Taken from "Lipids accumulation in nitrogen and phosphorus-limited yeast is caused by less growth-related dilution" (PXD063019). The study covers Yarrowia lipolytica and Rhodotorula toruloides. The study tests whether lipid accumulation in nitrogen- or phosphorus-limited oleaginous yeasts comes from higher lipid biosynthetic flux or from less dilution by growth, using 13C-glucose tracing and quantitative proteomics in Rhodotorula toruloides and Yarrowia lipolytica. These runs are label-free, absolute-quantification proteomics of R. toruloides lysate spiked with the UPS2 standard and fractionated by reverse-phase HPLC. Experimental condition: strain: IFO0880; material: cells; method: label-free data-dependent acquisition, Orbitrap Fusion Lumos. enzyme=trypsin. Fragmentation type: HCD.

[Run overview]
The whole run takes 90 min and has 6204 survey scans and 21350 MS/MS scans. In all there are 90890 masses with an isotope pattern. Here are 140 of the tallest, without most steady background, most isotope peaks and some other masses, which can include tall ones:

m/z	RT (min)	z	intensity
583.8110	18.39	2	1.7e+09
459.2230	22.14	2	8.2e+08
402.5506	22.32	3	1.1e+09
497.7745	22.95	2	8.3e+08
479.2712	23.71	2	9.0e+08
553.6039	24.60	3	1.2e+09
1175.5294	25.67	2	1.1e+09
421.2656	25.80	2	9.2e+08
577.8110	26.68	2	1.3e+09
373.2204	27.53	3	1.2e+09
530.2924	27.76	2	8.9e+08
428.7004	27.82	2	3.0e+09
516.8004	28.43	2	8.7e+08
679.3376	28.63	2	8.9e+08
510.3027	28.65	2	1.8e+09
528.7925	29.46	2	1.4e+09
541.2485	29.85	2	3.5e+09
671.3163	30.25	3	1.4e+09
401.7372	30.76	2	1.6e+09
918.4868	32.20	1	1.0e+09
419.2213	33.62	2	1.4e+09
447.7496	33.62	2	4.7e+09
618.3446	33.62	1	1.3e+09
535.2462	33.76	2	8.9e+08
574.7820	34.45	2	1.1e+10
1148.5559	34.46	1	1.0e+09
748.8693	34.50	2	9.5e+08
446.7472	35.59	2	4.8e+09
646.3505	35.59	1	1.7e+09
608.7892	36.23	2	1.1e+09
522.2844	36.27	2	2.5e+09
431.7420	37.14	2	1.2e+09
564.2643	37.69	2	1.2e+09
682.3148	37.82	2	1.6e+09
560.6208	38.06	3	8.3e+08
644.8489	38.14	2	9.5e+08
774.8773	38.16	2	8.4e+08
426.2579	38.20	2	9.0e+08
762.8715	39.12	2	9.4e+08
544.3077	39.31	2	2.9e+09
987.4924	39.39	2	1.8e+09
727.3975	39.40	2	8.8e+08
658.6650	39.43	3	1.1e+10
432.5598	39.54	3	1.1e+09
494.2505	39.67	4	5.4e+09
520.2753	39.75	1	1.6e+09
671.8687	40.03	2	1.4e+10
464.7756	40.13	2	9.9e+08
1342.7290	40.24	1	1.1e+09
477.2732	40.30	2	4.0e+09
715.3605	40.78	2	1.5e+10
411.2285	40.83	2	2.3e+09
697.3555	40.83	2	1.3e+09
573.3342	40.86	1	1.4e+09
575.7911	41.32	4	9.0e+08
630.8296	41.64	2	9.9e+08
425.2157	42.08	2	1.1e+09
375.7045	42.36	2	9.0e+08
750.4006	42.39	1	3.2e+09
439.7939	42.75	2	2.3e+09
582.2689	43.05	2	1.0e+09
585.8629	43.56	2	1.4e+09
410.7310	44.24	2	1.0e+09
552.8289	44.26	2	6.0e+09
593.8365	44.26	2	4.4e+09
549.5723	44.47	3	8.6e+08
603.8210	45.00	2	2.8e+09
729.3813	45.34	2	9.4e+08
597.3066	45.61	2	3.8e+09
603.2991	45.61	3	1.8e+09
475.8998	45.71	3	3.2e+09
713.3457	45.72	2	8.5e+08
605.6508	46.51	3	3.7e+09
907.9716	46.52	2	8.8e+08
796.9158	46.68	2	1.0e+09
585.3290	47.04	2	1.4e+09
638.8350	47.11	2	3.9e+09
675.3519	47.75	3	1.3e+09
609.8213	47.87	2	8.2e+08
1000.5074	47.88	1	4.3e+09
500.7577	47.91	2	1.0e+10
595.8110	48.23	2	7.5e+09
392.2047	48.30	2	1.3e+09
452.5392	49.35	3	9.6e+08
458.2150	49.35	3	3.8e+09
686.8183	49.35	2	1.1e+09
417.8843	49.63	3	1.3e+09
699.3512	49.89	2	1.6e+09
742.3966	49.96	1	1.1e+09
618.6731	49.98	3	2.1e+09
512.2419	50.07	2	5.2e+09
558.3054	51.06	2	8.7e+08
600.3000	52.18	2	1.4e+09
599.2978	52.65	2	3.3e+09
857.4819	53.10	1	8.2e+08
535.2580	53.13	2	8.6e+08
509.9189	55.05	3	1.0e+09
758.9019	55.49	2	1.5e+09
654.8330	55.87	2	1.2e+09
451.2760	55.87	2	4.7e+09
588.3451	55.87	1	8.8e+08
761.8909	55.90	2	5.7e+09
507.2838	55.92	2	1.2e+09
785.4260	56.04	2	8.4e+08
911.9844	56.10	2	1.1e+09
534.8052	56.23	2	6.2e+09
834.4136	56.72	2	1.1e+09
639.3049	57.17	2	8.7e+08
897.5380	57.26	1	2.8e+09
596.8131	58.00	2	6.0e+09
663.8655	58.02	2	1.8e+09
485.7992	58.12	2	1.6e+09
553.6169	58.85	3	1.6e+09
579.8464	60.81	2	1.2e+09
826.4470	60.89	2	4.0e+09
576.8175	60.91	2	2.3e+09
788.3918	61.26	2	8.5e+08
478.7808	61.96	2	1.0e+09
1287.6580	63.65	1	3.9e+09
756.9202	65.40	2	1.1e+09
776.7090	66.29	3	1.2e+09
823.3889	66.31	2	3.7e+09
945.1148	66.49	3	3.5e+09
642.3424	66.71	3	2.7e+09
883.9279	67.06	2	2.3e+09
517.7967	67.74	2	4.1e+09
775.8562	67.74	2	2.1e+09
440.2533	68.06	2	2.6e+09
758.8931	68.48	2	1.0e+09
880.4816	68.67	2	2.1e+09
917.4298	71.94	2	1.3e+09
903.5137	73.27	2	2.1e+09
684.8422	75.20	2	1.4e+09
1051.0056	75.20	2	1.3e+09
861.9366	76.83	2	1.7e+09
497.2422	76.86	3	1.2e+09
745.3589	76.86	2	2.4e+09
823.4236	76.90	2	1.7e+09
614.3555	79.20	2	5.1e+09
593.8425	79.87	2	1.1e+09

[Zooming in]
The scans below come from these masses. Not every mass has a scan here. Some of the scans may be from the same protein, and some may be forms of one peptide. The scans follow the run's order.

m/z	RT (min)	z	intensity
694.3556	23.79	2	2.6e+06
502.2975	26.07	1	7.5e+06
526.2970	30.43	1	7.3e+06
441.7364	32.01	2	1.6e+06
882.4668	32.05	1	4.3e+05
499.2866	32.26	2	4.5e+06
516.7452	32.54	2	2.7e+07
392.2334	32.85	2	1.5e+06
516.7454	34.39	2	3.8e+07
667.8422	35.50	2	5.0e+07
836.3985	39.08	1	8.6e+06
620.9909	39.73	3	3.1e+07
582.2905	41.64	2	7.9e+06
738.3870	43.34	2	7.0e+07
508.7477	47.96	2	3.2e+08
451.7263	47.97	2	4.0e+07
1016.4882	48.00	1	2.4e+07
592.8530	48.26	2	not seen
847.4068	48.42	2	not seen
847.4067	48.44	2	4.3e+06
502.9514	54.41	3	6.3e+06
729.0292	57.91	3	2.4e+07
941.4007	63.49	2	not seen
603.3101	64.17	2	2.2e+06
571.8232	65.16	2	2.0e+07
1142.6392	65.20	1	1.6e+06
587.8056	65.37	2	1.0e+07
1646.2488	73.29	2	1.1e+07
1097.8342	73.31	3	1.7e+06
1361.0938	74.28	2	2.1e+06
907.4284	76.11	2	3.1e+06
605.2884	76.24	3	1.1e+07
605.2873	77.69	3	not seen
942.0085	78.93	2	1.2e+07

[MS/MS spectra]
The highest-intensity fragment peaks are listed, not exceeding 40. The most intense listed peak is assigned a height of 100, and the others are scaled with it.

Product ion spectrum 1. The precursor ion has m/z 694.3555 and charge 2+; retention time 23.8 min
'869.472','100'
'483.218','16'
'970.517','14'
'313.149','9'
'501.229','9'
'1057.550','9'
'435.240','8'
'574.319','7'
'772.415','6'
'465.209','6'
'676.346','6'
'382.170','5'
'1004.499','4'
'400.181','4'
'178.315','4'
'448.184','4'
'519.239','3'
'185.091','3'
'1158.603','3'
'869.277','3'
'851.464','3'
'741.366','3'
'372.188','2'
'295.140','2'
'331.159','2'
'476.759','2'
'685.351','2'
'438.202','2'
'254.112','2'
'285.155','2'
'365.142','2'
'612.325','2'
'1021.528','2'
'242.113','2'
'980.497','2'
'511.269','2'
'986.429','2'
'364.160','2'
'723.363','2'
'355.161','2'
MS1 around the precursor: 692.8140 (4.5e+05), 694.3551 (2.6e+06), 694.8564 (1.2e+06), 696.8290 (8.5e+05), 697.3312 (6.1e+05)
Assignment: AGTTSTPPTPSATAK
Estimated probability: 90%
Not ruled out: nothing close
Protein: AN1-type domain-containing protein (FGENESH: predicted gene_1.544, A0A0K3C776)
Peak identities: y(9) at 869.472; y(10) at 970.517; b(4)-H2O at 313.149; b(6)-H2O at 501.229; y(11) at 1057.550; y(9)++ at 435.240; y(6) at 574.319; y(8) at 772.415; b(5)-H2O at 400.181; b(6) at 519.239; internal-PS at 185.091; y(12) at 1158.603; y(9)-H2O at 851.464; b(4) at 331.159; y(10)-H2O++ at 476.759; p-H2O++ at 685.351

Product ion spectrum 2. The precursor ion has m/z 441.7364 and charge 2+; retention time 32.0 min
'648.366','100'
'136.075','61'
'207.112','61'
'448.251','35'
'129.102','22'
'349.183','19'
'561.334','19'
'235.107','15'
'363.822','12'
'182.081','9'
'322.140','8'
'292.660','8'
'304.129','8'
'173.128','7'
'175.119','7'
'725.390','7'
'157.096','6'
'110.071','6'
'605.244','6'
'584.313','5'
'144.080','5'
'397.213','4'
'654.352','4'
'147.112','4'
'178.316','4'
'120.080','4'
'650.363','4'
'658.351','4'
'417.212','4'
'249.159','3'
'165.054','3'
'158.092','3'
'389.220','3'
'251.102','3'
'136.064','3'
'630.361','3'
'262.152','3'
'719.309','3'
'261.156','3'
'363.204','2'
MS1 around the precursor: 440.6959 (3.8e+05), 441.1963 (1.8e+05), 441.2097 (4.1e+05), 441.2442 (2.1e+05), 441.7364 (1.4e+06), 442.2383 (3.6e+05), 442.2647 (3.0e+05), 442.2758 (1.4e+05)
Assignment: AYSLVSSR
Estimated probability: 98%
Not ruled out: nothing close
Protein: SET domain-containing protein (AAT19DRAFT_12546, A0A2T0AGJ4)
Peak identities: y(6) at 648.366; imm. Y at 136.075; a(2) at 207.112; y(4) at 448.251; y(3) at 349.183; y(5) at 561.334; b(2) at 235.107; b(3) at 322.140; b(3)-H2O at 304.129; y(1) at 175.119; y(7)-H2O++ at 397.213; b(4)-H2O at 417.212; y(1)-NH3 at 158.092; internal-YS at 251.102; y(6)-H2O at 630.361; y(2) at 262.152

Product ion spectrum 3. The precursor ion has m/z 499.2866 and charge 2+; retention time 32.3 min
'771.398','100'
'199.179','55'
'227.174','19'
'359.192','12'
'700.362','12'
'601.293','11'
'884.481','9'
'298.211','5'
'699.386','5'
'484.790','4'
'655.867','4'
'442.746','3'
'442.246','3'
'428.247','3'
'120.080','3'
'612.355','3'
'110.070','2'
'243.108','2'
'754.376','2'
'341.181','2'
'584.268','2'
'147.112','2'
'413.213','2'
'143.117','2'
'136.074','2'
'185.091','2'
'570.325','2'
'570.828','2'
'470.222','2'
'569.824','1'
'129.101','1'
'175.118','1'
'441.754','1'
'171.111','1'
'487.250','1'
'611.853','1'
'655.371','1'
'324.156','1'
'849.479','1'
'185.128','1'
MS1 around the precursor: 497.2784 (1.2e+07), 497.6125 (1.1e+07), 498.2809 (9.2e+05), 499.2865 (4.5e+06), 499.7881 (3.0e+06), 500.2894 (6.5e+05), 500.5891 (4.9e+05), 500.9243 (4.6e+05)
Assignment: LIAVNQPDK
Estimated probability: 99%
Not ruled out: nothing close
Protein: P-loop containing nucleoside triphosphate hydrolase protein (AAT19DRAFT_12209, A0A2T0AFJ9)
Peak identities: y(7) at 771.398; a(2) at 199.179; b(2) at 227.174; y(3) at 359.192; y(6) at 700.362; y(5) at 601.293; y(8) at 884.481; b(3) at 298.211; y(8)++ at 442.746; internal-NQ at 243.108; y(7)-NH3 at 754.376; y(3)-H2O at 341.181; y(5)-NH3 at 584.268; y(1) at 147.112; internal-AVNQ at 413.213; internal-AV-CO at 143.117; y(4)-NH3 at 470.222; y(1)-H2O at 129.101; internal-AV at 171.111; y(4) at 487.250; internal-IA at 185.128

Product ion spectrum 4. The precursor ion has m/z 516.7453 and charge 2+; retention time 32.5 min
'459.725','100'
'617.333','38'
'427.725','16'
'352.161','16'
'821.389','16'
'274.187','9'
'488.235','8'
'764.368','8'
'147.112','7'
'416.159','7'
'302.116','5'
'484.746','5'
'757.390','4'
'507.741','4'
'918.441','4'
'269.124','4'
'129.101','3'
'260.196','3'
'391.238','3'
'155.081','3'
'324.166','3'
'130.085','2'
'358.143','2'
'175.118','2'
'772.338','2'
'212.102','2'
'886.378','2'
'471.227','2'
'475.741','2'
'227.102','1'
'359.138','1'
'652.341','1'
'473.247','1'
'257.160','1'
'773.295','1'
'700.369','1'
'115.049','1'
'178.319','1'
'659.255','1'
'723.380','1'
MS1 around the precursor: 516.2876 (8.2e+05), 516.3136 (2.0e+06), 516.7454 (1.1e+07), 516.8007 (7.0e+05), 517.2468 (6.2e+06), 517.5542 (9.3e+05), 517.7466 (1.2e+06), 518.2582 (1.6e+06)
Assignment: GGPGM[Oxidation]PEMLK
Estimated probability: 99%
Not ruled out: nothing close
Protein: dihydroxy-acid dehydratase (RHTO0S_01e00188g, A0A061AD56)
Peak identities: y(8)++ at 459.725; y(5) at 617.333; y(8)-CH4SO++ at 427.725; b(5)-CH4SO at 352.161; y(7) at 821.389; y(9)++ at 488.235; y(6) at 764.368; y(1) at 147.112; b(5) at 416.159; internal-PGM[Oxidation] at 302.116; p-CH4SO++ at 484.746; y(7)-CH4SO at 757.390; p-H2O++ at 507.741; y(8) at 918.441; b(4) at 269.124; y(1)-H2O at 129.101; y(2) at 260.196; y(3) at 391.238; internal-GP at 155.081; y(1)-NH3 at 130.085; internal-PEM at 358.143; b(3) at 212.102; b(9) at 886.378; internal-PEML at 471.227; internal-PE at 227.102; internal-GPGM[Oxidation] at 359.138; b(8) at 773.295; y(6)-CH4SO at 700.369; b(2) at 115.049; internal-PGM[Oxidation]PEM at 659.255

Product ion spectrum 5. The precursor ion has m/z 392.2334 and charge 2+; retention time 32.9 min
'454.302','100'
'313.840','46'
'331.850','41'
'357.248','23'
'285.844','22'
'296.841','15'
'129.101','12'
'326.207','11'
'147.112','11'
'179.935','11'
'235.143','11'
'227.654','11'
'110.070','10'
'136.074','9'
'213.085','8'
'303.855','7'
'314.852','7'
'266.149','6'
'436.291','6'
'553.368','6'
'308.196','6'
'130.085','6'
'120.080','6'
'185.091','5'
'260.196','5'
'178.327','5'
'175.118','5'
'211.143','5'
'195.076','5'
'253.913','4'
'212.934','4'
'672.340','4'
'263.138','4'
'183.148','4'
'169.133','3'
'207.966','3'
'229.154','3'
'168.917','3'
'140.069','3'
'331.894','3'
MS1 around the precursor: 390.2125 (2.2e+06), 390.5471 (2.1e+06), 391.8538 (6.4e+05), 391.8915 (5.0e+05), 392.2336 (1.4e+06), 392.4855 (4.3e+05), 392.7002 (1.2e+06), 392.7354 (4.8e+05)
Assignment: ETVPPLK
Estimated probability: 99%
Not ruled out: nothing close
Protein: LYR motif-containing protein Cup1-like N-terminal domain-containing protein (AAT19DRAFT_14053, A0A2T0AAK0)
Peak identities: y(4) at 454.302; y(3) at 357.248; y(1)-H2O at 129.101; y(1) at 147.112; y(4)++ at 227.654; b(2)-H2O at 213.085; y(4)-H2O at 436.291; y(5) at 553.368; internal-PPL at 308.196; y(1)-NH3 at 130.085; y(2) at 260.196

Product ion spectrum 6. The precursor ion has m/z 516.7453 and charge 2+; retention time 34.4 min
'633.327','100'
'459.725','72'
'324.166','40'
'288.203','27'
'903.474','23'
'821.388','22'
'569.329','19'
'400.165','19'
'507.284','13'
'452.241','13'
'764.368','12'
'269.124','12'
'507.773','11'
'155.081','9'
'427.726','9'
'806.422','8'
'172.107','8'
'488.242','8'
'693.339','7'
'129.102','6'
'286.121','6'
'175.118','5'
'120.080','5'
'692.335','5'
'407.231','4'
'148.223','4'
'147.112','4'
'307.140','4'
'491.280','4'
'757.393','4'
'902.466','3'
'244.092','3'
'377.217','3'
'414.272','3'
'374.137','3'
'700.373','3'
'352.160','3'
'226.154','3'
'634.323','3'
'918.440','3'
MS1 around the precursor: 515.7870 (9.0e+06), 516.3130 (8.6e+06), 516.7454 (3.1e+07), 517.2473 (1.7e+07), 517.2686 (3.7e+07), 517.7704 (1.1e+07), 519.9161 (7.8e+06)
Same precursor as scan 4, but 2 min later. A modification may sit on another residue here, which would move the fragments between the two sites. Recurring here: scan 4's b(4), y(1), y(6), y(7), y(8) and y(8)++.
Assignment: GGPGMPEM[Oxidation]LK
Estimated probability: 99%
Not ruled out: nothing close
Protein: dihydroxy-acid dehydratase (RHTO0S_01e00188g, A0A061AD56)
Peak identities: y(5) at 633.327; y(8)++ at 459.725; y(7) at 821.388; y(5)-CH4SO at 569.329; b(5) at 400.165; y(6) at 764.368; b(4) at 269.124; internal-GP at 155.081; y(8)-CH4SO++ at 427.726; y(1)-H2O at 129.102; internal-PGM at 286.121; y(3) at 407.231; y(1) at 147.112; y(7)-CH4SO at 757.393; internal-PEM[Oxidation] at 374.137; y(6)-CH4SO at 700.373; y(8) at 918.440

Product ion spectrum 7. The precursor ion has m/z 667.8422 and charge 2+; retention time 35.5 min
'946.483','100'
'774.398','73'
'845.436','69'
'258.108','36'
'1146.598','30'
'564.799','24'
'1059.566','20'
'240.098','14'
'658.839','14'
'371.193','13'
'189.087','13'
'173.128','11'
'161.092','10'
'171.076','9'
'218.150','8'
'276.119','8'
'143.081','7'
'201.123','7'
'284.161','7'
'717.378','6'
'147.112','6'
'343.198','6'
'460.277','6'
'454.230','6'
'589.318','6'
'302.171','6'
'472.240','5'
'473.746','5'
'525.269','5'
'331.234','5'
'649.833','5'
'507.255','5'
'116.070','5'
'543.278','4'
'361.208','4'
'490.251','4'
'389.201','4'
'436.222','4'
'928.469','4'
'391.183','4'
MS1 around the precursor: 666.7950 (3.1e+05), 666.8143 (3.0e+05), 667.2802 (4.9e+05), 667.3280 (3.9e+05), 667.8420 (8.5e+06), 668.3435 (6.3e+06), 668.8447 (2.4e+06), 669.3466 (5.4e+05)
Assignment: STSLTAGQEELAK
Estimated probability: 99%
Not ruled out: nothing close
Protein: Short-chain dehydrogenase/reductase SDR family protein (AAT19DRAFT_11231, A0A2S9ZXK6)
Peak identities: y(9) at 946.483; y(7) at 774.398; y(8) at 845.436; b(3)-H2O at 258.108; y(11) at 1146.598; y(11)-H2O++ at 564.799; y(10) at 1059.566; p-H2O++ at 658.839; b(4)-H2O at 371.193; b(2) at 189.087; a(2) at 161.092; b(2)-H2O at 171.076; y(2) at 218.150; b(3) at 276.119; y(2)-NH3 at 201.123; internal-TSL-H2O at 284.161; y(6) at 717.378; y(1) at 147.112; internal-LTAG at 343.198; y(4) at 460.277; y(5) at 589.318; internal-TSL at 302.171; b(5)-H2O at 472.240; y(9)++ at 473.746; y(3) at 331.234; b(6)-H2O at 543.278; a(4) at 361.208; b(5) at 490.251; b(4) at 389.201; y(9)-H2O at 928.469

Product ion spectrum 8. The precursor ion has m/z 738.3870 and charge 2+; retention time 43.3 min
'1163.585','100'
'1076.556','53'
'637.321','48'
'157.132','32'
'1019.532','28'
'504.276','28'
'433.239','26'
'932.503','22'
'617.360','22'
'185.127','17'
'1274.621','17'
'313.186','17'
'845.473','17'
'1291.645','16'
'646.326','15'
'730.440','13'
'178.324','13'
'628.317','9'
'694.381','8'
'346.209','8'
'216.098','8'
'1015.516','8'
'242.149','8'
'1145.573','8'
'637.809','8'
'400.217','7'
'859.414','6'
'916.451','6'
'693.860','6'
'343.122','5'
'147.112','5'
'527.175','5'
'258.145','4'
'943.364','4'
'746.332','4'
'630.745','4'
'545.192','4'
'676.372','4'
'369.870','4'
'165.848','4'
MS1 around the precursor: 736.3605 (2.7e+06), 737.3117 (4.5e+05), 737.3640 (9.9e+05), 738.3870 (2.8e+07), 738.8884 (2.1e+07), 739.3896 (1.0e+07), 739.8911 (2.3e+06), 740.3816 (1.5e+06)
Assignment: IAGASGIWKSGDWK
Estimated probability: 60%
Not ruled out: nothing close
Protein: BY PROTMAP: gi|342320593|gb|EGU12533.1| Ribosome biogenesis protein tsr1 [Rhodotorula glutinis ATCC 204091] (FGENESH: predicted gene_12.9, A0A0K3CM15), if the peptide is right
Peak identities: y(10) at 1163.585; y(9) at 1076.556; y(12)-H2O++ at 637.321; a(2) at 157.132; y(8) at 1019.532; b(2) at 185.127; y(12)-NH3 at 1274.621; b(4) at 313.186; y(12) at 1291.645; y(12)++ at 646.326; internal-GAS at 216.098; b(3) at 242.149; y(10)-H2O at 1145.573; y(12)-NH3++ at 637.809; b(5) at 400.217; y(1) at 147.112; internal-SGI at 258.145

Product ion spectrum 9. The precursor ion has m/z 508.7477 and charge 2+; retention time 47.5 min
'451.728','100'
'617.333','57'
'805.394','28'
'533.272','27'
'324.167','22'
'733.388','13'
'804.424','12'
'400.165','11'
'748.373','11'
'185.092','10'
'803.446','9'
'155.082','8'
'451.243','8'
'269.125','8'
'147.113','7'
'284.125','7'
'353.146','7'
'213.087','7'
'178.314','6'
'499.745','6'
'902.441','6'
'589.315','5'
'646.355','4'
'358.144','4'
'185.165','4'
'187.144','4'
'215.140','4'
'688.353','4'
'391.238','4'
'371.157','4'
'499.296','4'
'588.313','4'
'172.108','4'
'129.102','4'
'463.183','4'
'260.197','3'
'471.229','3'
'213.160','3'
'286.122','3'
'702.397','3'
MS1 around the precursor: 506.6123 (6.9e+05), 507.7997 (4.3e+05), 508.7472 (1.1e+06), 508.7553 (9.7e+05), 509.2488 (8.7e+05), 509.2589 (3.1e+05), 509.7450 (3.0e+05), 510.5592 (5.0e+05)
Compared with scan 4, the neutral mass is about 16.00 Da lighter. The peaks in common include that scan's b(4), y(1), y(2), y(3) and y(5). Moved by the same mass, divided by the ion's charge: scan 4's b(5) to 400.165, y(6) to 748.373, y(7) to 805.394, y(8) to 902.441, y(8)++ to 451.728.
Assignment: GGPGMPEMLK
Estimated probability: 99%
Not ruled out: nothing close
Protein: dihydroxy-acid dehydratase (RHTO0S_01e00188g, A0A061AD56)
Peak identities: y(8)++ at 451.728; y(5) at 617.333; y(7) at 805.394; b(5) at 400.165; y(6) at 748.373; internal-GP at 155.082; b(4) at 269.125; y(1) at 147.113; p-H2O++ at 499.745; y(8) at 902.441; internal-MPE at 358.144; y(3) at 391.238; y(1)-H2O at 129.102; y(2) at 260.197; y(9)-H2O++ at 471.229; internal-PGM at 286.122

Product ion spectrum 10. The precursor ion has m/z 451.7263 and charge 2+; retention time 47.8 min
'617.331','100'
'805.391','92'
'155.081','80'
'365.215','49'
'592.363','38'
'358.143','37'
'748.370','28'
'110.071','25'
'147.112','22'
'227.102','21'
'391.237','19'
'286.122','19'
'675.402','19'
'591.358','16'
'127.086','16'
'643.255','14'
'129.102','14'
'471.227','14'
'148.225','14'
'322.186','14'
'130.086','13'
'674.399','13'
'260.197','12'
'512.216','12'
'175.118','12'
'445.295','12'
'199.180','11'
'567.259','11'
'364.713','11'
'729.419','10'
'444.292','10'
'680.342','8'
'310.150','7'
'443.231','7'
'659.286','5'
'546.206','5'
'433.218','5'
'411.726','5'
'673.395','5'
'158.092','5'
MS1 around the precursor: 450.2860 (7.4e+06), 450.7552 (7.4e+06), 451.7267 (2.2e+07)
Relative to scan 9, the neutral mass is about 114.04 Da lighter. The two peak together, so the shorter may have broken off the longer in the ion source. Shared peaks include scan 9's y(1), y(2), y(3), y(5), y(6) and y(7). Moved by the same mass: that scan's b(4) to 155.081 (b(2) here), b(5) to 286.122 (b(3) here).
Assignment: PGMPEMLK
Estimated probability: 99%
Not ruled out: nothing close
Protein: dihydroxy-acid dehydratase (RHTO0S_01e00188g, A0A061AD56)
Peak identities: y(5) at 617.331; y(7) at 805.391; b(2) at 155.081; internal-MPE at 358.143; y(6) at 748.370; y(1) at 147.112; internal-PE at 227.102; y(3) at 391.237; b(3) at 286.122; a(2) at 127.086; b(6) at 643.255; y(1)-H2O at 129.102; internal-PEML at 471.227; y(1)-NH3 at 130.086; y(2) at 260.197; b(5) at 512.216

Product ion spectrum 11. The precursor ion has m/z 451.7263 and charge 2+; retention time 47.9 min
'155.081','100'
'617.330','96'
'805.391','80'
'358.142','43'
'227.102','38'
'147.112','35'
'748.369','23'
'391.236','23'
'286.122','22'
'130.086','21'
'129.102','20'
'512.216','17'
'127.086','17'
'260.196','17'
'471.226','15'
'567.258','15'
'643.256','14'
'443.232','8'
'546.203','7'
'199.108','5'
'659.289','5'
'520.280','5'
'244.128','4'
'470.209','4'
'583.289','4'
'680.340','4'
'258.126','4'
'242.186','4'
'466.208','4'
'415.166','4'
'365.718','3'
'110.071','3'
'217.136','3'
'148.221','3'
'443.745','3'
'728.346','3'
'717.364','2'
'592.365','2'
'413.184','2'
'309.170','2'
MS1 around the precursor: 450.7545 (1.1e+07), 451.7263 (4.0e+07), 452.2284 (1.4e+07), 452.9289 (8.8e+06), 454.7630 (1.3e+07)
Same precursor as scan 10 and at about the same time. The peaks in common include scan 10's b(5), b(6), y(1), y(2), y(3), y(5), y(6) and y(7).
Assignment: PGMPEMLK
Estimated probability: 99%
Not ruled out: nothing close
Protein: dihydroxy-acid dehydratase (RHTO0S_01e00188g, A0A061AD56)
Peak identities: b(2) at 155.081; y(5) at 617.330; y(7) at 805.391; internal-MPE at 358.142; internal-PE at 227.102; y(1) at 147.112; y(6) at 748.369; y(3) at 391.236; b(3) at 286.122; y(1)-NH3 at 130.086; y(1)-H2O at 129.102; b(5) at 512.216; a(2) at 127.086; y(2) at 260.196; internal-PEML at 471.226; b(6) at 643.256; internal-PE-CO at 199.108; y(4) at 520.280; a(3) at 258.126; y(2)-H2O at 242.186; internal-GMPE at 415.166; y(5)++ at 309.170

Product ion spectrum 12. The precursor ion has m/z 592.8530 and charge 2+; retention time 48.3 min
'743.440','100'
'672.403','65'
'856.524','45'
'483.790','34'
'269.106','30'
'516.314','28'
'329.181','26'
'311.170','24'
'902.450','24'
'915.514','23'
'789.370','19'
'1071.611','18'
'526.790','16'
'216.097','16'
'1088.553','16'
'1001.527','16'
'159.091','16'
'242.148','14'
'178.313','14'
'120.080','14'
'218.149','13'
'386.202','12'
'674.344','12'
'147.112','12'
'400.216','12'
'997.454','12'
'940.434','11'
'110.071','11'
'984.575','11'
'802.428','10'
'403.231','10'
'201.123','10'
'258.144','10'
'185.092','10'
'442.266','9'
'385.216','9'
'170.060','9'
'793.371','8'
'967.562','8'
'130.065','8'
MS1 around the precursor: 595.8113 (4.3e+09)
Assignment: ISQIAGVLQQK
Estimated probability: 99%
Not ruled out: nothing close
Protein: Proteophosphoglycan 5 (AAT19DRAFT_13999, A0A2T0AAE3)
Peak identities: y(7) at 743.440; y(6) at 672.403; y(8) at 856.524; y(4) at 516.314; b(3) at 329.181; b(3)-H2O at 311.170; y(10) at 1071.611; internal-SQ at 216.097; internal-QI at 242.148; y(3)-NH3 at 386.202; y(1) at 147.112; internal-SQIA at 400.216; y(9) at 984.575; y(3) at 403.231; b(2) at 201.123; y(2)-NH3 at 258.144; b(4) at 442.266; y(3)-H2O at 385.216; y(9)-NH3 at 967.562

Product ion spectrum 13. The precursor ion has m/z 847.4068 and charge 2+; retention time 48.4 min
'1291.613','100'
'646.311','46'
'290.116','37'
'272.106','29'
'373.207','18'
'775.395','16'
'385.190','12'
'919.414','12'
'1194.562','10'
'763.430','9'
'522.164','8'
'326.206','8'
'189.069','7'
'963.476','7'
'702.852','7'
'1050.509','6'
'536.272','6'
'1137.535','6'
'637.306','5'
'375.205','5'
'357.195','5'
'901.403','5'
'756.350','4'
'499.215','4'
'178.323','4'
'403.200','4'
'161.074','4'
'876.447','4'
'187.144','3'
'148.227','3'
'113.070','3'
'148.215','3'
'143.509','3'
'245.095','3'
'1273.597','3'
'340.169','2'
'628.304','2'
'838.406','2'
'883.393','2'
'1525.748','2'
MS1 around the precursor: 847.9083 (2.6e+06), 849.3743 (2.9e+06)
Assignment: GMTLPGSSSTPAAYPEK
Estimated probability: 99%
Not ruled out: nothing close
Protein: dihydroxy-acid dehydratase (RHTO0S_01e00188g, A0A061AD56)
Peak identities: y(13) at 1291.613; y(13)++ at 646.311; b(3) at 290.116; b(3)-H2O at 272.106; y(3) at 373.207; y(7) at 775.395; b(4)-H2O at 385.190; b(10) at 919.414; y(12) at 1194.562; b(2) at 189.069; y(9) at 963.476; y(14)++ at 702.852; y(10) at 1050.509; y(4) at 536.272; y(11) at 1137.535; y(13)-H2O++ at 637.306; a(4) at 375.205; b(10)-H2O at 901.403; b(4) at 403.200; a(2) at 161.074; y(8) at 876.447; y(13)-H2O at 1273.597; p-H2O++ at 838.406

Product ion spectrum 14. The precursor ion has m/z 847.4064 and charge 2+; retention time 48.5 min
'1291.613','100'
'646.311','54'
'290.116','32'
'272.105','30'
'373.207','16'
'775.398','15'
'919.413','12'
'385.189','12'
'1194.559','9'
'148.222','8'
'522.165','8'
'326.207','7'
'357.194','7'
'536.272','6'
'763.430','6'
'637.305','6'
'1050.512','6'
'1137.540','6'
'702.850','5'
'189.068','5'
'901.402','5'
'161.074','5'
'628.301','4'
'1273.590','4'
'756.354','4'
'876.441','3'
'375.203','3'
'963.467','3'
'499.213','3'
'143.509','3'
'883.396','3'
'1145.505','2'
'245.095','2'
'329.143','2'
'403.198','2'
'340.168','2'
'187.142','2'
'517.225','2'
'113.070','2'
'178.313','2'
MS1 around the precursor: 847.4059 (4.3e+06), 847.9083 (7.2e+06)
The same precursor as scan 13 and at about the same time. Shared peaks include that scan's y(8), y(9), y(10), y(11), y(12), y(13), y(13)++ and y(14)++.
Assignment: GMTLPGSSSTPAAYPEK
Estimated probability: 99%
Not ruled out: nothing close
Protein: dihydroxy-acid dehydratase (RHTO0S_01e00188g, A0A061AD56)
Peak identities: y(13) at 1291.613; y(13)++ at 646.311; b(3) at 290.116; b(3)-H2O at 272.105; y(3) at 373.207; y(7) at 775.398; b(10) at 919.413; b(4)-H2O at 385.189; y(12) at 1194.559; y(4) at 536.272; y(13)-H2O++ at 637.305; y(10) at 1050.512; y(11) at 1137.540; y(14)++ at 702.850; b(2) at 189.068; b(10)-H2O at 901.402; a(2) at 161.074; y(13)-H2O at 1273.590; y(8) at 876.441; a(4) at 375.203; y(9) at 963.467; internal-PGSS at 329.143; b(4) at 403.198; internal-PGSSST at 517.225

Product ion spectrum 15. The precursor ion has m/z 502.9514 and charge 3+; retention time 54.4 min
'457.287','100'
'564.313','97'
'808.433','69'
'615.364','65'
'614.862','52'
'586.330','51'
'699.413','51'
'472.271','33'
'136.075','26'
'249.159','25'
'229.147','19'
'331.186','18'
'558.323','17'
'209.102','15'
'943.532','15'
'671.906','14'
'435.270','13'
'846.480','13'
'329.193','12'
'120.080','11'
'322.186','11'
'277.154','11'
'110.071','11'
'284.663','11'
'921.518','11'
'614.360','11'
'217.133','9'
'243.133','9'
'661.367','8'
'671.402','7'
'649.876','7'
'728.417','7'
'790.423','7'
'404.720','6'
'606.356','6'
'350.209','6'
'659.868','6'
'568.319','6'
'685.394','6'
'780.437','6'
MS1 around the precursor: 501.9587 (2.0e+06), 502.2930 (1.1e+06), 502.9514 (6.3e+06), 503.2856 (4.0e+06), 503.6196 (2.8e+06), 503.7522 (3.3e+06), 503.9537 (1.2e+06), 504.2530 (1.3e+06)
Assignment: HAILEPFLEPGRK
Estimated probability: 99%
Not ruled out: nothing close
Protein: LYR motif-containing protein Cup1-like N-terminal domain-containing protein (AAT19DRAFT_14053, A0A2T0AAK0)
Peak identities: y(4) at 457.287; b(5) at 564.313; b(7) at 808.433; y(5) at 586.330; y(6) at 699.413; y(8)++ at 472.271; y(4)++ at 229.147; b(6)++ at 331.186; b(2) at 209.102; y(8) at 943.532; b(4) at 435.270; y(7) at 846.480; imm. F at 120.080; b(3) at 322.186; imm. H at 110.071; y(5)-H2O++ at 284.663; b(8) at 921.518; internal-LE at 243.133; b(6) at 661.367; y(11)++ at 649.876; b(7)-H2O at 790.423; b(7)++ at 404.720; y(6)++ at 350.209; y(5)-H2O at 568.319; y(12)++ at 685.394; a(7) at 780.437

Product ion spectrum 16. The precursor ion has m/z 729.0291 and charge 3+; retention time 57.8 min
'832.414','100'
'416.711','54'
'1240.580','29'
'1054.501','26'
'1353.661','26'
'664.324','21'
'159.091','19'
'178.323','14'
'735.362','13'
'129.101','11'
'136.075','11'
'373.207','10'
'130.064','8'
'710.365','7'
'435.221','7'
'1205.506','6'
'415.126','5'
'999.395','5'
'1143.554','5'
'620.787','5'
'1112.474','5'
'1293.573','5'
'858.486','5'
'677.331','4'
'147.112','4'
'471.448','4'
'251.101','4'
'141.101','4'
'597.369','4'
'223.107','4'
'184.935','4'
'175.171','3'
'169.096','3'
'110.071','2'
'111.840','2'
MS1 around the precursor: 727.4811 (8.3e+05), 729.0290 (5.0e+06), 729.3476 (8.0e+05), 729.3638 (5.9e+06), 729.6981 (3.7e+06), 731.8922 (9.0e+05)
Assignment: KLPENVDEEWLPAGATGSSGK
Estimated probability: 90%
Not ruled out: nothing close
Protein: Uncharacterized protein (AAT19DRAFT_12019, A0A2T0AF08)
Peak identities: y(10) at 832.414; y(10)++ at 416.711; b(10) at 1240.580; b(9) at 1054.501; b(11) at 1353.661; y(8) at 664.324; imm. W at 159.091; y(9) at 735.362; y(1)-H2O at 129.101; y(5) at 435.221; b(10)++ at 620.787; b(11)++ at 677.331; y(1) at 147.112; internal-PA-CO at 141.101; internal-PA at 169.096

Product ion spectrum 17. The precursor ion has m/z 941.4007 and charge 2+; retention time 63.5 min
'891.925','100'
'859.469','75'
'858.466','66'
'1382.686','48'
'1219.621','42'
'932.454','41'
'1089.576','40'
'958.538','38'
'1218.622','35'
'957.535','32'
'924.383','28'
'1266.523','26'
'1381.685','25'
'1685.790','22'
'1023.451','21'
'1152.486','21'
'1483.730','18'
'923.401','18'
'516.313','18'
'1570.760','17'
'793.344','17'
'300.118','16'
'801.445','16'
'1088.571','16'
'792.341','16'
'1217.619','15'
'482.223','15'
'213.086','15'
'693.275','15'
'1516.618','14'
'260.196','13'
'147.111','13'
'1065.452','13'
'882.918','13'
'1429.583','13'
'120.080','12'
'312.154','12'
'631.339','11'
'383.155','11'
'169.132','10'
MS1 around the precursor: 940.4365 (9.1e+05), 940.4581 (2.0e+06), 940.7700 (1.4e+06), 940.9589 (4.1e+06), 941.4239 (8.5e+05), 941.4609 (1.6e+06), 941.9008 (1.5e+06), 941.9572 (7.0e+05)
Assignment: FAFSYNSSDEMEEGIR
Estimated probability: 90%
Not ruled out: nothing close
Protein: Pyridoxal phosphate-dependent transferase (FGENESH: predicted gene_6.377, A0A0K3CCW5)
Peak identities: y(11) at 1266.523; y(10) at 1152.486; y(13) at 1516.618; y(9) at 1065.452; y(12) at 1429.583; imm. F at 120.080

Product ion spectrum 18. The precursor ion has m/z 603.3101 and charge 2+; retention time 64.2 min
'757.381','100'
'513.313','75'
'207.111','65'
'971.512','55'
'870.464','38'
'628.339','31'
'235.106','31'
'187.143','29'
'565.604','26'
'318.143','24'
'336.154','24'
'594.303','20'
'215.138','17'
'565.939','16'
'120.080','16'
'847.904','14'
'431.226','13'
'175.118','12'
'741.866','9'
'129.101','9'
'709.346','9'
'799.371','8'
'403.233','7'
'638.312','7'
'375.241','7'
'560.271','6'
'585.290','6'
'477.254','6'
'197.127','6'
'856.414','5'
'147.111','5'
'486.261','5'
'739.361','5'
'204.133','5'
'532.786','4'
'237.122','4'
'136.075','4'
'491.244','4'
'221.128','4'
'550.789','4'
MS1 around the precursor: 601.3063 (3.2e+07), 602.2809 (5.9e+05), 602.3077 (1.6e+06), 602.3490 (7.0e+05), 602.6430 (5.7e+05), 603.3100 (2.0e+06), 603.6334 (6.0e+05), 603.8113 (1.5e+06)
Assignment: SFTIEDPLQR
Estimated probability: 99%
Not ruled out: nothing close
Protein: Mitochondrial import inner membrane translocase subunit TIM22 (RHTO0S_10e04434g, A0A061B541)
Peak identities: y(6) at 757.381; y(4) at 513.313; a(2) at 207.111; y(8) at 971.512; y(7) at 870.464; y(5) at 628.339; b(2) at 235.106; internal-TI-CO at 187.143; b(3)-H2O at 318.143; b(3) at 336.154; p-H2O++ at 594.303; internal-TI at 215.138; imm. F at 120.080; b(4)-H2O at 431.226; y(1) at 175.118; b(5)-H2O at 560.271; y(8)-H2O++ at 477.254; internal-TI-H2O at 197.127; y(8)++ at 486.261; internal-FTIE at 491.244; y(9)-H2O++ at 550.789

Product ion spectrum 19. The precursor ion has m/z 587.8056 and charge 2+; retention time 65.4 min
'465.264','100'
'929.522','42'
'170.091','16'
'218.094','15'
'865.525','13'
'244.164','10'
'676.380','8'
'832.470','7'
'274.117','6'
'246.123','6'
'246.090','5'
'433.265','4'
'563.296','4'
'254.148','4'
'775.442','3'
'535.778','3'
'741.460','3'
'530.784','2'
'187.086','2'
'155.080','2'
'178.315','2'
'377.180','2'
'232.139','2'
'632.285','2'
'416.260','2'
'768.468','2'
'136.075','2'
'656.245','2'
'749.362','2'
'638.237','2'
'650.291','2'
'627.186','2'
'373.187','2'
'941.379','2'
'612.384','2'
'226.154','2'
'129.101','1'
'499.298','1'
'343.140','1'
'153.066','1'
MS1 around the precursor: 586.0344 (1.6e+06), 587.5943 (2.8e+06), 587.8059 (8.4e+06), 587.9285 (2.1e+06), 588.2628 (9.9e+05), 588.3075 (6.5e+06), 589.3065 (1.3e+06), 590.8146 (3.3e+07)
Assignment: NMPGVLM[Oxidation]ALGR
Estimated probability: 99%
Not ruled out: nothing close
Protein: dihydroxy-acid dehydratase (RHTO0S_01e00188g, A0A061AD56)
Peak identities: y(9)++ at 465.264; y(9) at 929.522; a(2) at 218.094; y(9)-CH4SO at 865.525; y(6) at 676.380; y(8) at 832.470; b(2) at 246.090; y(9)-CH4SO++ at 433.265; y(5) at 563.296; internal-PGV at 254.148; y(7) at 775.442; y(10)++ at 530.784; internal-PG at 155.080; y(2) at 232.139; y(4) at 416.260; y(8)-CH4SO at 768.468; y(6)-CH4SO at 612.384; y(5)-CH4SO at 499.298; b(3) at 343.140

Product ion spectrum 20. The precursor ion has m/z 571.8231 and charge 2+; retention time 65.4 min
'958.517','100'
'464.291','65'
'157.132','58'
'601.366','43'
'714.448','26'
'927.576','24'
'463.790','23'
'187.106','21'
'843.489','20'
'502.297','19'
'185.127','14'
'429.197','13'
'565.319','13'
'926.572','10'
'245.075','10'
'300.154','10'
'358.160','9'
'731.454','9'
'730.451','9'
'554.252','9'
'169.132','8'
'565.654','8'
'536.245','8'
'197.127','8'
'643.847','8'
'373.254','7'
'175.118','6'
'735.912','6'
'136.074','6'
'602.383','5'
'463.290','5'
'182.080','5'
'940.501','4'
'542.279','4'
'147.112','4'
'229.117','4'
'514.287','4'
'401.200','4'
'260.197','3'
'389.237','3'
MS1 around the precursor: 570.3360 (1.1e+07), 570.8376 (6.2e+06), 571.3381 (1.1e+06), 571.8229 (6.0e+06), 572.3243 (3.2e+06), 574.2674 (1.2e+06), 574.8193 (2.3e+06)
Assignment: AIDELVEVVR
Estimated probability: 99%
Not ruled out: nothing close
Protein: BY PROTMAP: gi|472581932|gb|EMS19640.1| threonine aldolase [Rhodosporidium toruloides NP11] gi|647394978|emb|CDR36214.1| RHTO0S01e16754g1_1 [Rhodosporidium toruloides] (FGENESH: predicted gene_1.765, A0A0K3C5G1)
Peak identities: y(8) at 958.517; a(2) at 157.132; y(5) at 601.366; y(6) at 714.448; y(7) at 843.489; y(4) at 502.297; b(2) at 185.127; b(4) at 429.197; internal-DE at 245.075; b(3) at 300.154; internal-IDE at 358.160; y(3) at 373.254; y(1) at 175.118; y(8)-H2O at 940.501; b(5) at 542.279; internal-ID at 229.117; a(5) at 514.287; a(4) at 401.200

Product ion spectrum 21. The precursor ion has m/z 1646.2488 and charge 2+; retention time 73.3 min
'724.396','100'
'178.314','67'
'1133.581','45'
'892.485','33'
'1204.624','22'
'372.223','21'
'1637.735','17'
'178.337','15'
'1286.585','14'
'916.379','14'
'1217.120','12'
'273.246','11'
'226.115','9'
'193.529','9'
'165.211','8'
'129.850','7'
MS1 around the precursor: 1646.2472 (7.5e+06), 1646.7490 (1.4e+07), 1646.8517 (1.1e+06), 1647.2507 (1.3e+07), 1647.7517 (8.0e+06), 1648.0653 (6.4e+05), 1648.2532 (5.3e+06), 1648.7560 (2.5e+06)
Assignment: WSDSPITEADLAAYDYSSDAPGSPAPPGTPQK
Estimated probability: 60%
Not ruled out: nothing close
Protein: P-loop containing nucleoside triphosphate hydrolase protein (AAT19DRAFT_12209, A0A2T0AFJ9), if the peptide is right
Peak identities: y(7) at 724.396; y(12) at 1133.581; y(9) at 892.485; y(13) at 1204.624; y(3) at 372.223; p-NH3++ at 1637.735; b(12) at 1286.585

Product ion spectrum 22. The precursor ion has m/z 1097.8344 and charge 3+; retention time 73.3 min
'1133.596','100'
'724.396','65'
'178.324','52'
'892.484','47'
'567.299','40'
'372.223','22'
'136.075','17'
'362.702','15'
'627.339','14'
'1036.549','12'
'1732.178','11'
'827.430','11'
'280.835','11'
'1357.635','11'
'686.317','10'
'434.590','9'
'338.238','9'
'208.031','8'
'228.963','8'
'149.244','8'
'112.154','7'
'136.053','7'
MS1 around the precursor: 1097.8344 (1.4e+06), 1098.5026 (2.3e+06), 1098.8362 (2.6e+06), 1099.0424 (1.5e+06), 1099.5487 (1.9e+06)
Assignment: WSDSPITEADLAAYDYSSDAPGSPAPPGTPQK
Estimated probability: 90%
Not ruled out: nothing close
Protein: P-loop containing nucleoside triphosphate hydrolase protein (AAT19DRAFT_12209, A0A2T0AFJ9)
Peak identities: y(12) at 1133.596; y(7) at 724.396; y(9) at 892.484; y(12)++ at 567.299; y(3) at 372.223; imm. Y at 136.075; y(7)++ at 362.702; y(6) at 627.339; y(11) at 1036.549; b(13) at 1357.635; b(6) at 686.317

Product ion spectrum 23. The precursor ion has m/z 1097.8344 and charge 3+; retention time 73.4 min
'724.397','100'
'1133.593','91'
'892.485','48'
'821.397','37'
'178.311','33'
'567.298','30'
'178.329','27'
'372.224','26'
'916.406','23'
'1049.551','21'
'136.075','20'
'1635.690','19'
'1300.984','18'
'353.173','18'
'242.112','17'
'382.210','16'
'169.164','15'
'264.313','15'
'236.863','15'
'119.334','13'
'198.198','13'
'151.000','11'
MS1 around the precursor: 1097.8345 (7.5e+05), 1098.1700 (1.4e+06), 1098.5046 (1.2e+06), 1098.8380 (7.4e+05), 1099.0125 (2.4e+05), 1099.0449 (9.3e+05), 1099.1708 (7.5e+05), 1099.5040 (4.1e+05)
Same precursor as scan 22 and at about the same time. Shared peaks include that scan's y(3), y(7), y(9), y(12) and y(12)++.
Assignment: WSDSPITEADLAAYDYSSDAPGSPAPPGTPQK
Estimated probability: 60%
Not ruled out: nothing close
Protein: P-loop containing nucleoside triphosphate hydrolase protein (AAT19DRAFT_12209, A0A2T0AFJ9), if the peptide is right
Peak identities: y(7) at 724.397; y(12) at 1133.593; y(9) at 892.485; y(12)++ at 567.298; y(3) at 372.224; b(8) at 916.406; imm. Y at 136.075; internal-PGS at 242.112

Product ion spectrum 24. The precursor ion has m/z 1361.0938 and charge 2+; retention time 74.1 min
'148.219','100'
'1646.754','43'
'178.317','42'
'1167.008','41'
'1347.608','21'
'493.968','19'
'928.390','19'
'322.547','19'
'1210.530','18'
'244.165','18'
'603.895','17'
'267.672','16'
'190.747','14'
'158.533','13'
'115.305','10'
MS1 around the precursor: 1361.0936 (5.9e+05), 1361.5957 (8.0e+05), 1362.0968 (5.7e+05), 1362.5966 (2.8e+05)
Assignment: TEASPC[Nethylmaleimide]VDFPDSPNPSTLYSEDPK
Estimated probability: 60%
Not ruled out: nothing close
Protein: Uncharacterized protein (FGENESH: predicted gene_2.486, A0A0K3CE51), if the peptide is right
Peak identities: y(15) at 1646.754; y(20)++ at 1167.008; y(21)++ at 1210.530; y(2) at 244.165

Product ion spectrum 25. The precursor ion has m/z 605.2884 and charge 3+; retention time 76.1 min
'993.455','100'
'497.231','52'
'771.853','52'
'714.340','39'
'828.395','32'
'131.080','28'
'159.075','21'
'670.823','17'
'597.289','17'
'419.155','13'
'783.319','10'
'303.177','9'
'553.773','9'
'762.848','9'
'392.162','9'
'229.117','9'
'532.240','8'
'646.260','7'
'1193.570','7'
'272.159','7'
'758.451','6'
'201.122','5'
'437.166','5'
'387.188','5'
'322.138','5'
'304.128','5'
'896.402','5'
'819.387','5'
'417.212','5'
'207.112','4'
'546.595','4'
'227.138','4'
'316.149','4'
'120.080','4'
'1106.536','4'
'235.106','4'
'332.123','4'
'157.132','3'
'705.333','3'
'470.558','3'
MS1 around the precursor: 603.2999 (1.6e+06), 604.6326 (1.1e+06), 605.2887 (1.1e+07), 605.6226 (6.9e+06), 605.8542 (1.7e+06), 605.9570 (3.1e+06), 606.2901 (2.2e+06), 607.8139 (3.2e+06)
Assignment: SALDSFSIPLHC[Nethylmaleimide]DGAR
Estimated probability: 99%
Not ruled out: nothing close
Protein: BY PROTMAP: gi|472581932|gb|EMS19640.1| threonine aldolase [Rhodosporidium toruloides NP11] gi|647394978|emb|CDR36214.1| RHTO0S01e16754g1_1 [Rhodosporidium toruloides] (FGENESH: predicted gene_1.765, A0A0K3C5G1)
Peak identities: y(8) at 993.455; y(8)++ at 497.231; y(13)++ at 771.853; y(12)++ at 714.340; y(14)++ at 828.395; a(2) at 131.080; b(2) at 159.075; y(11)++ at 670.823; y(10)++ at 597.289; y(6) at 783.319; y(3) at 303.177; y(9)++ at 553.773; y(13)-H2O++ at 762.848; y(6)++ at 392.162; internal-LD at 229.117; y(5) at 646.260; y(10) at 1193.570; b(3) at 272.159; internal-SI at 201.122; internal-DSFS at 437.166; b(4) at 387.188; internal-SFS at 322.138; internal-SFS-H2O at 304.128; y(7) at 896.402; y(14)-H2O++ at 819.387; internal-SF-CO at 207.112; internal-LDS at 316.149; imm. F at 120.080; y(9) at 1106.536; internal-SF at 235.106; y(12)-H2O++ at 705.333

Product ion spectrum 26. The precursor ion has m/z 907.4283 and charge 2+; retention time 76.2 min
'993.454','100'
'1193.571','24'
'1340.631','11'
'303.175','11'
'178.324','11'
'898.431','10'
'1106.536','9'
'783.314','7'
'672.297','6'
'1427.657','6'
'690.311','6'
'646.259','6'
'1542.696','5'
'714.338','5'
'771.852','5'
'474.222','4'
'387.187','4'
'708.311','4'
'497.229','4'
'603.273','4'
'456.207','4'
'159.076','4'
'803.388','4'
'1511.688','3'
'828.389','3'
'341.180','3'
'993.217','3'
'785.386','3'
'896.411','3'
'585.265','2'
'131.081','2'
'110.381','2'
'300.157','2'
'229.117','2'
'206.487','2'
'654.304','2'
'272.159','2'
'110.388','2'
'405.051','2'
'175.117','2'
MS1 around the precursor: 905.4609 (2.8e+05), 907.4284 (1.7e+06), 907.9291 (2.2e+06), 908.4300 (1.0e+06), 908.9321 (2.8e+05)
Same neutral mass as scan 25, at another charge and at about the same time. The peaks in common include that scan's y(7), y(8), y(8)++, y(9), y(10), y(12)++, y(13)++ and y(14)++.
Assignment: SALDSFSIPLHC[Nethylmaleimide]DGAR
Estimated probability: 99%
Not ruled out: nothing close
Protein: BY PROTMAP: gi|472581932|gb|EMS19640.1| threonine aldolase [Rhodosporidium toruloides NP11] gi|647394978|emb|CDR36214.1| RHTO0S01e16754g1_1 [Rhodosporidium toruloides] (FGENESH: predicted gene_1.765, A0A0K3C5G1)
Peak identities: y(8) at 993.454; y(10) at 1193.571; y(11) at 1340.631; y(3) at 303.175; p-H2O++ at 898.431; y(9) at 1106.536; y(6) at 783.314; y(12) at 1427.657; b(7)-H2O at 690.311; y(5) at 646.259; y(13) at 1542.696; y(12)++ at 714.338; y(13)++ at 771.852; b(5) at 474.222; b(4) at 387.187; b(7) at 708.311; y(8)++ at 497.229; b(6)-H2O at 603.273; b(5)-H2O at 456.207; b(2) at 159.076; b(8)-H2O at 803.388; b(13) at 1511.688; y(14)++ at 828.389; y(7) at 896.411; a(2) at 131.081; internal-ALD at 300.157; internal-LD at 229.117; b(3) at 272.159; y(1) at 175.117

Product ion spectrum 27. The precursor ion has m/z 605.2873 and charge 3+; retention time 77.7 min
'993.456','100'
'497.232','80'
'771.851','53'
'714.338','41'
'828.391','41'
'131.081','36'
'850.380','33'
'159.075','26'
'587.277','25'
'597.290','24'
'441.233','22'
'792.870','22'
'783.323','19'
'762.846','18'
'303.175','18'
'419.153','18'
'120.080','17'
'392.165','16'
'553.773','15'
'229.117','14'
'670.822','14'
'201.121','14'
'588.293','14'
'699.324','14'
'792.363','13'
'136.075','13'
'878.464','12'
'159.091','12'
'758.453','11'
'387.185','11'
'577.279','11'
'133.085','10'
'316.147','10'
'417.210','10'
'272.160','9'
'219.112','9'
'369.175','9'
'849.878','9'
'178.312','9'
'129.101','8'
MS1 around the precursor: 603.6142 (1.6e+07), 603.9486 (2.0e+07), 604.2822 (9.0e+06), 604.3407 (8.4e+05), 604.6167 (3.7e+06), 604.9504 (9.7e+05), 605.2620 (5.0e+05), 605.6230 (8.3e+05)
Same neutral mass as scan 26, in a different charge state. Recurring here: that scan's b(4), y(3), y(6), y(8), y(8)++, y(12)++, y(13)++ and y(14)++.
Assignment: SALDSFSIPLHC[Nethylmaleimide]DGAR
Estimated probability: 99%
Not ruled out: nothing close
Protein: BY PROTMAP: gi|472581932|gb|EMS19640.1| threonine aldolase [Rhodosporidium toruloides NP11] gi|647394978|emb|CDR36214.1| RHTO0S01e16754g1_1 [Rhodosporidium toruloides] (FGENESH: predicted gene_1.765, A0A0K3C5G1)
Peak identities: y(8) at 993.456; y(8)++ at 497.232; y(13)++ at 771.851; y(12)++ at 714.338; y(14)++ at 828.391; a(2) at 131.081; b(2) at 159.075; y(10)++ at 597.290; y(6) at 783.323; y(13)-H2O++ at 762.846; y(3) at 303.175; imm. F at 120.080; y(6)++ at 392.165; y(9)++ at 553.773; internal-LD at 229.117; y(11)++ at 670.822; internal-SI at 201.121; y(10)-H2O++ at 588.293; b(4) at 387.185; internal-LDS at 316.147; b(3) at 272.160; b(4)-H2O at 369.175

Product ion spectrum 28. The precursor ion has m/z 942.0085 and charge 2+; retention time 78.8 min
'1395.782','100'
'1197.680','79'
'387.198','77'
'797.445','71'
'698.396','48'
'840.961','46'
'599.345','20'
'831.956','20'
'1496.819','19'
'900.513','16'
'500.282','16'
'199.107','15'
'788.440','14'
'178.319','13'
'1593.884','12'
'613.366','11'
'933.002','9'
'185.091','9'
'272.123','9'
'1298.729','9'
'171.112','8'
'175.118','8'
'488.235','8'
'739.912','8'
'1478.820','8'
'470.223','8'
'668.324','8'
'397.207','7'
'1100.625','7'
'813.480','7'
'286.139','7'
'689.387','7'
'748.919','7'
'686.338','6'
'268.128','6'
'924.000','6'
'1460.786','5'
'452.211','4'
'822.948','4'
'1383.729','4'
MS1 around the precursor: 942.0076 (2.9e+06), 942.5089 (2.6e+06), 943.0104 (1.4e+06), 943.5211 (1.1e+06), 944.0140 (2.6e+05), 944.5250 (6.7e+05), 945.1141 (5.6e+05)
Assignment: TTSPTPTPSLSSILIPDR
Estimated probability: 99%
Not ruled out: nothing close
Protein: Uncharacterized protein (FGENESH: predicted gene_2.486, A0A0K3CE51)
Peak identities: y(13) at 1395.782; y(11) at 1197.680; y(3) at 387.198; y(15)++ at 797.445; y(13)++ at 698.396; y(16)++ at 840.961; y(11)++ at 599.345; y(16)-H2O++ at 831.956; b(15) at 1496.819; y(8) at 900.513; y(4) at 500.282; internal-PT at 199.107; y(15)-H2O++ at 788.440; b(16) at 1593.884; y(5) at 613.366; p-H2O++ at 933.002; b(2)-H2O at 185.091; b(3)-H2O at 272.123; y(12) at 1298.729; internal-PT-CO at 171.112; y(1) at 175.118; b(5) at 488.235; y(14)-H2O++ at 739.912; b(15)-H2O at 1478.820; b(5)-H2O at 470.223; b(7)-H2O at 668.324; internal-PTPT at 397.207; y(10) at 1100.625; y(7) at 813.480; internal-TSP at 286.139; y(13)-H2O++ at 689.387; y(14)++ at 748.919; b(7) at 686.338; internal-TSP-H2O at 268.128; b(14) at 1383.729

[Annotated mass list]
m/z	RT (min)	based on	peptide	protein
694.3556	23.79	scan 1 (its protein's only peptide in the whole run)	AGTTSTPPTPSATAK	AN1-type domain-containing protein (A0A0K3C776) (rests on one peptide)
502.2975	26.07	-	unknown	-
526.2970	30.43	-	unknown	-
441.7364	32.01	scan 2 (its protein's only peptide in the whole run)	AYSLVSSR	SET domain-containing protein (A0A2T0AGJ4) (rests on one peptide)
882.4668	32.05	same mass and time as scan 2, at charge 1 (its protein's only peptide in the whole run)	AYSLVSSR	SET domain-containing protein (A0A2T0AGJ4) (rests on one peptide)
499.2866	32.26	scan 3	LIAVNQPDK	P-loop containing nucleoside triphosphate hydrolase protein (A0A2T0AFJ9)
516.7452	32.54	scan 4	GGPGM[Oxidation]PEMLK	dihydroxy-acid dehydratase (A0A061AD56)
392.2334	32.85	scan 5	ETVPPLK	LYR motif-containing protein Cup1-like N-terminal domain-containing protein (A0A2T0AAK0)
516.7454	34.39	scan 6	GGPGMPEM[Oxidation]LK	dihydroxy-acid dehydratase (A0A061AD56)
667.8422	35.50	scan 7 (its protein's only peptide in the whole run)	STSLTAGQEELAK	Short-chain dehydrogenase/reductase SDR family protein (A0A2S9ZXK6) (rests on one peptide)
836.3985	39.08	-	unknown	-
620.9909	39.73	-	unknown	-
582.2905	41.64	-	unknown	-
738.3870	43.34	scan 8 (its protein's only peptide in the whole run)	IAGASGIWKSGDWK (uncertain)	BY PROTMAP: gi|342320593|gb|EGU12533.1| Ribosome biogenesis protein tsr1 [Rhodotorula glutinis ATCC 204091] (A0A0K3CM15), if the peptide is right (rests on one peptide)
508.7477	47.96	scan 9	GGPGMPEMLK	dihydroxy-acid dehydratase (A0A061AD56)
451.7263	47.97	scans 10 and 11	PGMPEMLK	dihydroxy-acid dehydratase (A0A061AD56)
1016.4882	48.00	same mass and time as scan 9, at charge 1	GGPGMPEMLK	dihydroxy-acid dehydratase (A0A061AD56)
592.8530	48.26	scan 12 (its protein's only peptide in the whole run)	ISQIAGVLQQK	Proteophosphoglycan 5 (A0A2T0AAE3) (rests on one peptide)
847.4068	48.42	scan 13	GMTLPGSSSTPAAYPEK	dihydroxy-acid dehydratase (A0A061AD56)
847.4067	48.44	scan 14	GMTLPGSSSTPAAYPEK	dihydroxy-acid dehydratase (A0A061AD56)
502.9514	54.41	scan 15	HAILEPFLEPGRK	LYR motif-containing protein Cup1-like N-terminal domain-containing protein (A0A2T0AAK0)
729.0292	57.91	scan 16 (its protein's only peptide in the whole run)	KLPENVDEEWLPAGATGSSGK	Uncharacterized protein (A0A2T0AF08) (rests on one peptide)
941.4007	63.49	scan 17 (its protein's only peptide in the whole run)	FAFSYNSSDEMEEGIR	Pyridoxal phosphate-dependent transferase (A0A0K3CCW5) (rests on one peptide)
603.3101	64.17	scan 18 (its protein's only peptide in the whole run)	SFTIEDPLQR	Mitochondrial import inner membrane translocase subunit TIM22 (A0A061B541) (rests on one peptide)
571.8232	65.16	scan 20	AIDELVEVVR	BY PROTMAP: gi|472581932|gb|EMS19640.1| threonine aldolase [Rhodosporidium toruloides NP11] gi|647394978|emb|CDR36214.1| RHTO0S01e16754g1_1 [Rhodosporidium toruloides] (A0A0K3C5G1)
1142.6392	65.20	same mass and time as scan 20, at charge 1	AIDELVEVVR	BY PROTMAP: gi|472581932|gb|EMS19640.1| threonine aldolase [Rhodosporidium toruloides NP11] gi|647394978|emb|CDR36214.1| RHTO0S01e16754g1_1 [Rhodosporidium toruloides] (A0A0K3C5G1)
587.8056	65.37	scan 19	NMPGVLM[Oxidation]ALGR	dihydroxy-acid dehydratase (A0A061AD56)
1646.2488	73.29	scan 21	WSDSPITEADLAAYDYSSDAPGSPAPPGTPQK (uncertain)	P-loop containing nucleoside triphosphate hydrolase protein (A0A2T0AFJ9), if the peptide is right
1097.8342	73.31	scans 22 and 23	WSDSPITEADLAAYDYSSDAPGSPAPPGTPQK	P-loop containing nucleoside triphosphate hydrolase protein (A0A2T0AFJ9)
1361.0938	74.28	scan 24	TEASPC[Nethylmaleimide]VDFPDSPNPSTLYSEDPK (uncertain)	Uncharacterized protein (A0A0K3CE51), if the peptide is right
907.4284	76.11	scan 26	SALDSFSIPLHC[Nethylmaleimide]DGAR	BY PROTMAP: gi|472581932|gb|EMS19640.1| threonine aldolase [Rhodosporidium toruloides NP11] gi|647394978|emb|CDR36214.1| RHTO0S01e16754g1_1 [Rhodosporidium toruloides] (A0A0K3C5G1)
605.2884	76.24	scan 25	SALDSFSIPLHC[Nethylmaleimide]DGAR	BY PROTMAP: gi|472581932|gb|EMS19640.1| threonine aldolase [Rhodosporidium toruloides NP11] gi|647394978|emb|CDR36214.1| RHTO0S01e16754g1_1 [Rhodosporidium toruloides] (A0A0K3C5G1)
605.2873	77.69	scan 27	SALDSFSIPLHC[Nethylmaleimide]DGAR	BY PROTMAP: gi|472581932|gb|EMS19640.1| threonine aldolase [Rhodosporidium toruloides NP11] gi|647394978|emb|CDR36214.1| RHTO0S01e16754g1_1 [Rhodosporidium toruloides] (A0A0K3C5G1)
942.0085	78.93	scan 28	TTSPTPTPSLSSILIPDR	Uncharacterized protein (A0A0K3CE51)

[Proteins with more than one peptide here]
- Scans 3 and 22: 2 peptides of P-loop containing nucleoside triphosphate hydrolase protein (AAT19DRAFT_12209, A0A2T0AFJ9). These scans cover residues 281-312 and 602-610 of its 713 residues. Scans 21 and 23 may belong here too.
- Scans 4, 6, 9, 10, 11, 13, 14 and 19: 4 peptides of dihydroxy-acid dehydratase (RHTO0S_01e00188g, A0A061AD56). These scans cover residues 166-176, 257-273 and 487-496 of its 605 residues.
- Scans 5 and 15: 2 peptides of LYR motif-containing protein Cup1-like N-terminal domain-containing protein (AAT19DRAFT_14053, A0A2T0AAK0). These scans cover residues 90-102 and 358-364 of its 372 residues.
- Scans 20, 25, 26 and 27: 2 peptides of BY PROTMAP: gi|472581932|gb|EMS19640.1| threonine aldolase [Rhodosporidium toruloides NP11] gi|647394978|emb|CDR36214.1| RHTO0S01e16754g1_1 [Rhodosporidium toruloides] (FGENESH: predicted gene_1.765, A0A0K3C5G1). These scans cover residues 197-212 and 365-374 of its 428 residues.